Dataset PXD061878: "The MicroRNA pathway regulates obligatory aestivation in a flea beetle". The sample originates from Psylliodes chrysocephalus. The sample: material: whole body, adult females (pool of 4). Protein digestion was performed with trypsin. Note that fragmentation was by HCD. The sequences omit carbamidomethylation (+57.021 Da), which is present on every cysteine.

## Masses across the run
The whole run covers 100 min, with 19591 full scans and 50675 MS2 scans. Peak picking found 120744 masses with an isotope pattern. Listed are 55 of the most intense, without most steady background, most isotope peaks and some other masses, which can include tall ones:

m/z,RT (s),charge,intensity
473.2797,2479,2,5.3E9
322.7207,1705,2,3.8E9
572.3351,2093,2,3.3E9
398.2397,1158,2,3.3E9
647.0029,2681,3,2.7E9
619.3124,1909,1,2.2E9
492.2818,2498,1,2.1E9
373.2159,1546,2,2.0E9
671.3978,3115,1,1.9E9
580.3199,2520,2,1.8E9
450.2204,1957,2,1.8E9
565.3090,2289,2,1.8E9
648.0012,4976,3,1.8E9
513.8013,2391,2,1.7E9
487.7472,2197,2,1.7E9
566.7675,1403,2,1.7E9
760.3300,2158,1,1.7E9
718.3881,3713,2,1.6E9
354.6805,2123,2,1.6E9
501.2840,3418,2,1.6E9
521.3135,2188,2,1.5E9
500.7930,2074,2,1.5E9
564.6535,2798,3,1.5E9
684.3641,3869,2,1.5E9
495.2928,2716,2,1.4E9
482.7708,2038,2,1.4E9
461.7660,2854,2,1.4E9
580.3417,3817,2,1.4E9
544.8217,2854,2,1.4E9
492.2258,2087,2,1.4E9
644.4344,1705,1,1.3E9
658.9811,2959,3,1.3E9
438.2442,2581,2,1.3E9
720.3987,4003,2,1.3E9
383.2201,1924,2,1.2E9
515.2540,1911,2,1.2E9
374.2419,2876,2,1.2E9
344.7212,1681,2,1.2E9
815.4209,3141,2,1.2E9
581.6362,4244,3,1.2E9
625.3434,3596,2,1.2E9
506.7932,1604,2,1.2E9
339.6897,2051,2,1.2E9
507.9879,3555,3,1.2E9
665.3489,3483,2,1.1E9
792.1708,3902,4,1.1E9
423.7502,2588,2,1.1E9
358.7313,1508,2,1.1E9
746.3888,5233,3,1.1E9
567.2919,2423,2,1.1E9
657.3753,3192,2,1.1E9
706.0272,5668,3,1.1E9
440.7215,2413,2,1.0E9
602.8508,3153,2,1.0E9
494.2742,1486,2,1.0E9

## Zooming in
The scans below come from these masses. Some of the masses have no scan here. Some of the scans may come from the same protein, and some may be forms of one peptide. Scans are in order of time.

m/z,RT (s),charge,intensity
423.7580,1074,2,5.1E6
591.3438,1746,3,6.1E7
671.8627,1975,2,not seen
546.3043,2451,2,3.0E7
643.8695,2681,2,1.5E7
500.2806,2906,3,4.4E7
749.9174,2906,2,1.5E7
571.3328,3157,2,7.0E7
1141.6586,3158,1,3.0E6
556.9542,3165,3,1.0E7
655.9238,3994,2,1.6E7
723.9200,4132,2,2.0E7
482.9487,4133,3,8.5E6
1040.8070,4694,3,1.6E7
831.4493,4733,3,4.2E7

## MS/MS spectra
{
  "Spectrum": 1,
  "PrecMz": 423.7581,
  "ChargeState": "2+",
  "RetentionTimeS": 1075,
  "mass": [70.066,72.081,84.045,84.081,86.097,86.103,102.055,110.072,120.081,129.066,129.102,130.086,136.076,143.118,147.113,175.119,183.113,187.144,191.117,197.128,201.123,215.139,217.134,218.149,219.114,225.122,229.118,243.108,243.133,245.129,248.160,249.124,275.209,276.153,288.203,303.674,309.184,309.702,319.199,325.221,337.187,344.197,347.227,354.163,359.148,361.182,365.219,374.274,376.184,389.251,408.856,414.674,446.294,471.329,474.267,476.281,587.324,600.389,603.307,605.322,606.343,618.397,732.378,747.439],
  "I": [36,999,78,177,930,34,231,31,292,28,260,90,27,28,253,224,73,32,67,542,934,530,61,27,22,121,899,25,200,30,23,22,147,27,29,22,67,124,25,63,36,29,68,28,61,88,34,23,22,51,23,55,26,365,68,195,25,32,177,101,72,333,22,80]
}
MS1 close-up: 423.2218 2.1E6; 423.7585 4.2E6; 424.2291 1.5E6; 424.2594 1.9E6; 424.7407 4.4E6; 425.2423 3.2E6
Fragment matches:
147.113,y1 +K
275.209,y2 +K
374.274,y3 +V
471.329,y4 +P
618.397,y5 +F
309.702,y5²⁺
747.439,y6 +E
229.118,b2 +VE
376.184,b3 +F
129.102,y1-H2O
130.086,y1-NH3
365.219,y6-H2O²⁺
201.123,a2
197.128,PV internal
217.134,FP-CO internal
245.129,FP internal
325.221,PVK internal
344.197,FPV internal
70.066,imm P
72.081,imm V
84.045,imm E-H2O
84.081,imm K-NH3
102.055,imm E
120.081,imm F
Candidate sequences:
1) VEFPVKK: very strong, 99%

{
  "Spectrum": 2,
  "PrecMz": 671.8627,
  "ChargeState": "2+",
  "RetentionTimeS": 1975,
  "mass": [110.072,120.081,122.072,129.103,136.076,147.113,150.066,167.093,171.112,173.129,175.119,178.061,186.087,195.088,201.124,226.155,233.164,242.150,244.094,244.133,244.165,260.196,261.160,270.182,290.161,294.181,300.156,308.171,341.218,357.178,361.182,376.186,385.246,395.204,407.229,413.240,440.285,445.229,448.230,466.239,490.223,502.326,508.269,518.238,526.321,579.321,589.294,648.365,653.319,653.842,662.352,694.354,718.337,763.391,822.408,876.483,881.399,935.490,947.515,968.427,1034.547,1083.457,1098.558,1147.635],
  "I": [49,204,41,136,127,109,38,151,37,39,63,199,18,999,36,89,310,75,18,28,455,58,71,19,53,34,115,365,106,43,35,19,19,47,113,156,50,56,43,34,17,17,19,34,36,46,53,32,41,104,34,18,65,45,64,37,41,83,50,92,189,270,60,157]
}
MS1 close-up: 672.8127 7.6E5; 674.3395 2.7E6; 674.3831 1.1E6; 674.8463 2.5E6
Fragment matches:
147.113,y1 +K
244.165,y2 +P
407.229,y3 +Y
648.365,y5 +QL
763.391,y6 +D
876.483,y7 +I
947.515,y8 +A
1034.547,y9 +S
1147.635,y10 +L
195.088,b2 +GH
308.171,b3 +L
395.204,b4 +S
466.239,b5 +A
579.321,b6 +I
290.161,b6²⁺
694.354,b7 +D
822.408,b8 +Q
935.490,b9 +L
1098.558,b10 +Y
129.103,y1-H2O
226.155,y2-H2O
448.230,b5-H2O
589.294,b11-H2O²⁺
167.093,a2
662.352,parent-H2O²⁺
173.129,LS-CO internal
201.124,LS internal
242.150,QL internal
244.094,DQ internal
300.156,AID internal
357.178,IDQ internal
385.246,LSAI internal
110.072,imm H
136.076,imm Y
Candidate sequences:
1) GHLSAIDQLYPK selected as M+1: very strong, 99%

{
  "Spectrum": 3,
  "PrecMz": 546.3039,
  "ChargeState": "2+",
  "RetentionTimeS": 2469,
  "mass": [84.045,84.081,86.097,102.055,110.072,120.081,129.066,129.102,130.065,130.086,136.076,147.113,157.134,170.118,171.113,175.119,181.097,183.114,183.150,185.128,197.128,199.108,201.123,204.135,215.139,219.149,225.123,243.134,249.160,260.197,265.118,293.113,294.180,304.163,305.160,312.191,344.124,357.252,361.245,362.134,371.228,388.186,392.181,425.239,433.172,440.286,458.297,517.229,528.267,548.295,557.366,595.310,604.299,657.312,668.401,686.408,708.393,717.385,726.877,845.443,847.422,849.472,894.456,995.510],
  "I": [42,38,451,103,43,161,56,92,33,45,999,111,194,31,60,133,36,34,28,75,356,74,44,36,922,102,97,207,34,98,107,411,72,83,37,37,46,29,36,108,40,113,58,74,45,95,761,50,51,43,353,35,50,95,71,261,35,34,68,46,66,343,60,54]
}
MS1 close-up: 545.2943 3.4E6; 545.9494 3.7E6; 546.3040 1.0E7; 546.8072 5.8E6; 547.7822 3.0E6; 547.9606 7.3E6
Fragment matches:
147.113,y1 +K
260.197,y2 +L
361.245,y3 +T
458.297,y4 +P
557.366,y5 +V
686.408,y6 +E
849.472,y7 +Y
425.239,y7²⁺
243.134,b2 +EI
129.102,y1-H2O
130.086,y1-NH3
440.286,y4-H2O
668.401,y6-H2O
225.123,b2-H2O
388.186,b3-H2O
517.229,b4-H2O
102.055,a1
215.139,a2
171.113,PT-CO internal
181.097,PT-H2O internal
197.128,VP internal
199.108,PT internal
265.118,YE-CO internal
293.113,YE internal
294.180,PTL-H2O internal
312.191,PTL internal
392.181,YEV internal
84.045,imm E-H2O
84.081,imm K-NH3
86.097,imm L/I
136.076,imm Y
Candidate sequences:
1) EIYEVPTLK: very strong, 99%

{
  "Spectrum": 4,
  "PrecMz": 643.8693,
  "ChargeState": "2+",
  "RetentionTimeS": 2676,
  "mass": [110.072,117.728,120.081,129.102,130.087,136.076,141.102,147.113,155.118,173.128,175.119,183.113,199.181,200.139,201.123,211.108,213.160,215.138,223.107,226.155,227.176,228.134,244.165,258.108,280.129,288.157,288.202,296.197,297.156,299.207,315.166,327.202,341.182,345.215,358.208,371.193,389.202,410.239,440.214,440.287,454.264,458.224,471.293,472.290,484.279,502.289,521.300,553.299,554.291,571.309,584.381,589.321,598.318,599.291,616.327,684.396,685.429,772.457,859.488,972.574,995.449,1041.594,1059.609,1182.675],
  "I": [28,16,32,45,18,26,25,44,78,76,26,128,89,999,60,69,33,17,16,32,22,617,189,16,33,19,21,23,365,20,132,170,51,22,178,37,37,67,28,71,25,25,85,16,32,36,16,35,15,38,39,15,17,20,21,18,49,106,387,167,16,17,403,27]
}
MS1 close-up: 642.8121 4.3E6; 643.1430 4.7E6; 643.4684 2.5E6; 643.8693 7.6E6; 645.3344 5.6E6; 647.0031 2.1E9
Fragment matches:
147.113,y1 +K
244.165,y2 +P
358.208,y3 +N
471.293,y4 +L
584.381,y5 +I
685.429,y6 +T
772.457,y7 +S
859.488,y8 +S
972.574,y9 +I
1059.609,y10 +S
228.134,b2 +NL
315.166,b3 +S
129.102,y1-H2O
130.087,y1-NH3
226.155,y2-H2O
341.182,y3-NH3
454.264,y4-NH3
1041.594,y10-H2O
521.300,y10-H2O²⁺
211.108,b2-NH3
297.156,b3-H2O
410.239,b4-H2O
200.139,a2
173.128,LS-CO internal
183.113,LS-H2O internal
199.181,IL-CO internal
201.123,LS internal
215.138,TI internal
227.176,IL internal
288.157,SIS internal
389.202,ISST internal
Candidate sequences:
1) NLSISSTILNPK: very strong, 99%

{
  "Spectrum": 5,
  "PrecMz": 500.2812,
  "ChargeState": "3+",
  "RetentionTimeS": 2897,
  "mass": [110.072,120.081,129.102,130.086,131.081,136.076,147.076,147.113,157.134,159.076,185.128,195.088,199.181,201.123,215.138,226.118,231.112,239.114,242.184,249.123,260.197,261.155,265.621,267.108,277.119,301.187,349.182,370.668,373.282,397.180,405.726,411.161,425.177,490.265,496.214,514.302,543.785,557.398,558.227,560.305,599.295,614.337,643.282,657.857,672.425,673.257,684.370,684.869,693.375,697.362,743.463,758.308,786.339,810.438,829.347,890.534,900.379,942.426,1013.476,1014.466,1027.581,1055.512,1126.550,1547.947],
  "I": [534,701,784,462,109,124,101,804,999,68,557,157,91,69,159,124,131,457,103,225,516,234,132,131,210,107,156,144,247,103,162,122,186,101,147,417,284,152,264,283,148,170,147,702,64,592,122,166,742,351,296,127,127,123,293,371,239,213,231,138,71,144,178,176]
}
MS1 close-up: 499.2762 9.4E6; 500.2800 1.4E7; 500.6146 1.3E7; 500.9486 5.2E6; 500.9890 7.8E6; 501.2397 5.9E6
Fragment matches:
147.113,y1 +K
260.197,y2 +L
373.282,y3 +L
557.398,y5 +AI
672.425,y6 +D
743.463,y7 +A
890.534,y8 +F
1027.581,y9 +H
514.302,y9²⁺
614.337,y11²⁺ +AE
657.857,y12²⁺ +S
693.375,y13²⁺ +A
185.128,b2 +IA
942.426,b9
1013.476,b10 +A
1126.550,b11 +I
129.102,y1-H2O
130.086,y1-NH3
242.184,y2-H2O
684.370,y13-H2O²⁺
684.869,y13-NH3²⁺
157.134,a2
131.081,AS-CO internal
159.076,AS internal
267.108,EH internal
425.177,SAEH internal
110.072,imm H
120.081,imm F
Candidate sequences:
1) IASAEHFADAILLK: very strong, 99%
Looks chimeric with: THGDFDLEFEIHGLENK, 4+, precursor 500.99. Ions: b2 239.114, y2 261.155, b4 411.161, b5 558.227, y5 560.305, b6 673.257, y6 697.362, b7 786.339

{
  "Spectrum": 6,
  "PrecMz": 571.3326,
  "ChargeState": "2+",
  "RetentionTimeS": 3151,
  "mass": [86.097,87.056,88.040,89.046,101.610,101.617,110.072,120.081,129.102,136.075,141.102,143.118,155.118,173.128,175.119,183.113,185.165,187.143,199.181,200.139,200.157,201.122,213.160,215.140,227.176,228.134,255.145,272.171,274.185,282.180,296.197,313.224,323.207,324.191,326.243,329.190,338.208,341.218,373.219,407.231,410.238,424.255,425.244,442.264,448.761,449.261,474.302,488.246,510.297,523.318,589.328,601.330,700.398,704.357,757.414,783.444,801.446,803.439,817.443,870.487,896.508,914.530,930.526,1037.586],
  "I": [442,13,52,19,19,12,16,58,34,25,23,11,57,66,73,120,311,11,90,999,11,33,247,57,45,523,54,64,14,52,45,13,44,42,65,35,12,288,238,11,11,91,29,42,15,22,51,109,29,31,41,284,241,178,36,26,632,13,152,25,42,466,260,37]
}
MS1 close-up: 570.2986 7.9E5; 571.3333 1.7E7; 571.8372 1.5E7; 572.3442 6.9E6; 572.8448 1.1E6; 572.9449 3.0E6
Fragment matches:
175.119,y1 +R
272.171,y2 +P
373.219,y3 +T
488.246,y4 +D
601.330,y5 +L
700.398,y6 +V
801.446,y7 +T
914.530,y8 +L
228.134,b2 +NL
341.218,b3 +L
442.264,b4 +T
870.487,b8
255.145,y2-NH3
448.761,y8-H2O²⁺
323.207,b3-H2O
324.191,b3-NH3
424.255,b4-H2O
425.244,b4-NH3
523.318,b5-H2O
87.056,a1
200.139,a2
313.224,a3
173.128,TV-CO internal
183.113,TV-H2O internal
187.143,LT-CO internal
199.181,LL-CO internal
201.122,TV internal
215.140,LT internal
227.176,LL internal
86.097,imm L/I
88.040,imm D
Candidate sequences:
1) NLLTVLDTPR: very strong, 99%
Looks chimeric with: VILIDDSIVR, 2+, precursor 571.84. Ions: b2 213.160, y2 274.185, b3 326.243, y4 474.302, y5 589.328, y6 704.357, y7 817.443, y8 930.526

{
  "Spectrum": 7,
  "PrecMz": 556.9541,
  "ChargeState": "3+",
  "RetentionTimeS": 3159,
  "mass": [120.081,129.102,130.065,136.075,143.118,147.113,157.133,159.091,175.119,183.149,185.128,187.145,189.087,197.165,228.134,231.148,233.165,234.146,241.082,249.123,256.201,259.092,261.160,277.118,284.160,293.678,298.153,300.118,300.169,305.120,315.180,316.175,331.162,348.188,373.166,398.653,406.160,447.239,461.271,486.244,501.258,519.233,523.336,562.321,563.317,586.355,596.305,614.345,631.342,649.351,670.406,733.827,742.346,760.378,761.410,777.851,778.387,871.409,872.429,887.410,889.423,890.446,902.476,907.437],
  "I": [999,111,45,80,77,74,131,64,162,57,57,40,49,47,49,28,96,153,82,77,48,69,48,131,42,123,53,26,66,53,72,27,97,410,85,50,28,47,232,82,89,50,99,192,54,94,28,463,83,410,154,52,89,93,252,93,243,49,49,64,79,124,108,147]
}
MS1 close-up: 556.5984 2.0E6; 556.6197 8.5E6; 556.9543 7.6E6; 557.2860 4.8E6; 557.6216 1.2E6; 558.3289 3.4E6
Fragment matches:
147.113,y1 +K
234.146,y2 +S
348.188,y3 +N
461.271,y4 +I
562.321,y5 +T
649.351,y6 +S
778.387,y7 +E
907.437,y8 +E
315.180,b2 +KW
501.258,b3 +W
614.345,b4 +L
761.410,b5 +F
890.446,b6 +E
129.102,y1-H2O
331.162,y3-NH3
631.342,y6-H2O
316.175,y6-H2O²⁺
760.378,y7-H2O
889.423,y8-H2O
519.233,y9-NH3²⁺
298.153,b2-NH3
872.429,b6-H2O
189.087,ST internal
228.134,IN internal
233.165,LF-CO internal
241.082,EE-H2O internal
249.123,FE-CO internal
259.092,EE internal
261.160,LF internal
277.118,FE internal
300.169,WL internal
373.166,WW internal
406.160,FEE internal
447.239,WLF internal
120.081,imm F
159.091,imm W
Candidate sequences:
1) KWWLFEESTINSK selected as M+1: very strong, 99%

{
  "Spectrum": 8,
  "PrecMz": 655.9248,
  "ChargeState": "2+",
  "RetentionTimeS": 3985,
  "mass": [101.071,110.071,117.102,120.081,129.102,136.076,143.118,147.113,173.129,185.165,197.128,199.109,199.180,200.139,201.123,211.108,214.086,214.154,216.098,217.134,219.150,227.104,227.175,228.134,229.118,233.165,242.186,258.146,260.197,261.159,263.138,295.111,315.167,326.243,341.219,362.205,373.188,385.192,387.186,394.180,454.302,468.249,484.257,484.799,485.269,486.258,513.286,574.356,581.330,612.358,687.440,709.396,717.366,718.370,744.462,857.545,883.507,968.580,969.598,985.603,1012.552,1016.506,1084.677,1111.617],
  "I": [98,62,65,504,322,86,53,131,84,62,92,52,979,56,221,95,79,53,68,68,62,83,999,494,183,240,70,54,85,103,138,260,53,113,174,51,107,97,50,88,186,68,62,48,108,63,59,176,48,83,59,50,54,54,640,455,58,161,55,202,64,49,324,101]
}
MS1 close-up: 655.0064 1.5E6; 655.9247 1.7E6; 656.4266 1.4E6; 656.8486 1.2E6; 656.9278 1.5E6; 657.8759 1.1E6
Fragment matches:
147.113,y1 +K
260.197,y2 +L
574.356,y5 +SNI
687.440,y6 +I
744.462,y7 +G
857.545,y8 +I
985.603,y9 +Q
1084.677,y10 +V
227.175,b2 +II
326.243,b3 +V
454.302,b4 +Q
129.102,y1-H2O
242.186,y2-H2O
968.580,y9-NH3
199.180,a2
173.129,IS-CO internal
200.139,VQ-CO internal
201.123,IS internal
228.134,VQ internal
258.146,GIS internal
315.167,ISN internal
341.219,IVQ internal
101.071,imm Q
Candidate sequences:
1) IIVQIGISNILK: very strong, 99%

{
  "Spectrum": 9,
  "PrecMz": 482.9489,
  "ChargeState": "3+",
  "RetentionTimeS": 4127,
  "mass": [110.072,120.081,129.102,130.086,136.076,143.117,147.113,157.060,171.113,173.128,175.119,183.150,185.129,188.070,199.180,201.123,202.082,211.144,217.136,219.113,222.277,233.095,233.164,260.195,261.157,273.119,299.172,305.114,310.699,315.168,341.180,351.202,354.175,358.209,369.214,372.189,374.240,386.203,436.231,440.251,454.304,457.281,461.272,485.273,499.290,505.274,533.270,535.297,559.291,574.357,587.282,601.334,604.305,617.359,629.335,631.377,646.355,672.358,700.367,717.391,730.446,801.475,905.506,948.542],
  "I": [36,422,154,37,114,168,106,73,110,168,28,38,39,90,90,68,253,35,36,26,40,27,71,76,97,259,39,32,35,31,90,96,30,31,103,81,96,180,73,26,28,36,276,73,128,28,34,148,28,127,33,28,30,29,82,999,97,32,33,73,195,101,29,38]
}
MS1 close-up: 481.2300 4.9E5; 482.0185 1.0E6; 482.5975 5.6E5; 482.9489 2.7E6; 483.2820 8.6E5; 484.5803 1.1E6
Fragment matches:
147.113,y1 +K
260.195,y2 +L
374.240,y3 +N
461.272,y4 +S
574.357,y5 +L
631.377,y6 +G
730.446,y7 +V
801.475,y8 +A
948.542,y9 +F
202.082,b2 +SN
273.119,b3 +A
386.203,b4 +L
499.290,b5 +I
646.355,b6 +F
717.391,b7 +A
129.102,y1-H2O
130.086,y1-NH3
629.335,b6-NH3
700.367,b7-NH3
358.209,a4
143.117,AV-CO internal
171.113,AV internal
173.128,LS-CO internal
185.129,AL internal
201.123,LS internal
219.113,FA internal
299.172,NAL internal
315.168,LSN internal
372.189,GLSN internal
120.081,imm F
Candidate sequences:
1) SNALIFAVGLSNLK: very strong, 99%

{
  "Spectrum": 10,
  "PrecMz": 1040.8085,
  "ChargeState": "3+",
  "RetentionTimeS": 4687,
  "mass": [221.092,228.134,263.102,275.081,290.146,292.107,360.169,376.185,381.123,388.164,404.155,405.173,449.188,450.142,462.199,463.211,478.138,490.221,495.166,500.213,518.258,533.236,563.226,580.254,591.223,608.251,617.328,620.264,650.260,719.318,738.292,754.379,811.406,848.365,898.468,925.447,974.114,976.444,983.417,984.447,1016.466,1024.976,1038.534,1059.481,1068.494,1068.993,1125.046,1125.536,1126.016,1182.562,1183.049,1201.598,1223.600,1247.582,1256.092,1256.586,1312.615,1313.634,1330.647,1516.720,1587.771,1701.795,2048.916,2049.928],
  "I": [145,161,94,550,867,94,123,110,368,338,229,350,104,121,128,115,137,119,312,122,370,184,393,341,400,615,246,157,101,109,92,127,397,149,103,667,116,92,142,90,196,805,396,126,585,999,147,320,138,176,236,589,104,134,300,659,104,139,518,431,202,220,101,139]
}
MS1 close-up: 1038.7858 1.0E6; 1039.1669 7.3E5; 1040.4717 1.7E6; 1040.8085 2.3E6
Fragment matches:
290.146,y2 +DR
405.173,y3 +D
518.258,y4 +I
617.328,y5 +V
754.379,y6 +H
811.406,y7 +G
925.447,y8 +N
1038.534,y9 +I
1201.598,y10 +Y
1330.647,y11 +E
1516.720,y12 +W
1587.771,y13 +A
1701.795,y14 +N
976.444,y16²⁺ +SY
1024.976,y17²⁺ +P
1068.494,y18²⁺ +S
1125.046,y19²⁺ +I
1256.092,y21²⁺ +FD
1312.615,y22²⁺ +I
221.092,b2 +GY
381.123,b3 +C
495.166,b4 +N
608.251,b5 +I
1016.466,y17-NH3²⁺
1059.481,y18-H2O²⁺
1247.582,y21-NH3²⁺
478.138,b4-NH3
591.223,b5-NH3
738.292,b6-NH3
580.254,a5
228.134,NI internal
263.102,FD internal
275.081,CN internal
376.185,IFD internal
388.164,CNI internal
462.199,PSYN internal
533.236,PSYNA internal
719.318,PSYNAW internal
1068.993,y18²⁺ isotope
1256.586,y21²⁺ isotope
Candidate sequences:
1) GYCNIFDISPSYNAWEYINGHVIDDR selected as M+2: very strong, 99%

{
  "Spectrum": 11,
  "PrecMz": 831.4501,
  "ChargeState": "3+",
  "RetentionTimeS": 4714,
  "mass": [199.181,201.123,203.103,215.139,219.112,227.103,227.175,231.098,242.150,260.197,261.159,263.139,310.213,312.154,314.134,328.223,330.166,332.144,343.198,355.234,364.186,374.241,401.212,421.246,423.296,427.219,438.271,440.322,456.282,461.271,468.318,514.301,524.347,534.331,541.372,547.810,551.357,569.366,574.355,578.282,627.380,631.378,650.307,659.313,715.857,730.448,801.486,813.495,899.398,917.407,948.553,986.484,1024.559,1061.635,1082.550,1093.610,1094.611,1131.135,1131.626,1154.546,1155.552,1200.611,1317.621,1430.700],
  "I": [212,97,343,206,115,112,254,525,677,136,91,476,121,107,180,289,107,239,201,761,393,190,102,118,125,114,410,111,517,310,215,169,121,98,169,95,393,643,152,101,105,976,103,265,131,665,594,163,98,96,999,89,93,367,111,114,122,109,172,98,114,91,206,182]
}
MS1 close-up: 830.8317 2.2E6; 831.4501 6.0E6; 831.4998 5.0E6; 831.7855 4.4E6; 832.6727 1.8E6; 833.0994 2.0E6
Fragment matches:
260.197,y2 +LK
374.241,y3 +N
461.271,y4 +S
574.355,y5 +L
631.378,y6 +G
730.448,y7 +V
801.486,y8 +A
948.553,y9 +F
1061.635,y10 +I
1131.135,y21²⁺
231.098,b2 +TE
332.144,b3 +T
917.407,b8
1317.621,b12
659.313,b12²⁺
1430.700,b13 +L
715.857,b13²⁺
314.134,b3-H2O
427.219,b4-H2O
899.398,b8-H2O
650.307,b12-H2O²⁺
203.103,a2
199.181,LI-CO internal
201.123,LS internal
215.139,TL internal
219.112,FA internal
227.175,LI internal
261.159,IF internal
312.154,TLD-H2O internal
330.166,TLD internal
401.212,KSNA internal
Candidate sequences:
1) TETLDEDLKSNALIFAVGLSNLK selected as M+1: very strong, 99%

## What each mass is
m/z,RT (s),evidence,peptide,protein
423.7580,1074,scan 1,VEFPVKK,Uncharacterized protein (A0A9P0CR35)
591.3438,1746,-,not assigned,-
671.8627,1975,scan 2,GHLSAIDQLYPK selected as M+1,Uncharacterized protein (A0A9P0CR35)
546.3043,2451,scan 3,EIYEVPTLK,Uncharacterized protein (A0A9P0CR35)
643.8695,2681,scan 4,NLSISSTILNPK,Uncharacterized protein (A0A9P0CR35)
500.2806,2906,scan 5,IASAEHFADAILLK,Uncharacterized protein (A0A9P0CR35)
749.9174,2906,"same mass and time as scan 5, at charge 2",IASAEHFADAILLK,Uncharacterized protein (A0A9P0CR35)
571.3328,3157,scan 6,NLLTVLDTPR,Uncharacterized protein (A0A9P0CR35)
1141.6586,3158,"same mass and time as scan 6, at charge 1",NLLTVLDTPR,Uncharacterized protein (A0A9P0CR35)
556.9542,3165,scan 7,KWWLFEESTINSK selected as M+1,Uncharacterized protein (A0A9P0CR35)
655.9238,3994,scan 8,IIVQIGISNILK,Uncharacterized protein (A0A9P0CR35)
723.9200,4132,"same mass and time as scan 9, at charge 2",SNALIFAVGLSNLK,Uncharacterized protein (A0A9P0CR35)
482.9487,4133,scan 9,SNALIFAVGLSNLK,Uncharacterized protein (A0A9P0CR35)
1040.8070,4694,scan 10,GYCNIFDISPSYNAWEYINGHVIDDR selected as M+2,Uncharacterized protein (A0A9P0CR35)
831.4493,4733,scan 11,TETLDEDLKSNALIFAVGLSNLK selected as M+1,Uncharacterized protein (A0A9P0CR35)

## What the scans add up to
- Scans 1, 2, 3, 4, 5, 6, 7, 8, 9, 10 and 11: 11 peptides of Uncharacterized protein (PSYICH_LOCUS4384, A0A9P0CR35). These scans cover residues 504-512, 554-565, 578-589, 666-675, 686-722, 755-773 and 789-827 of its 2276 residues.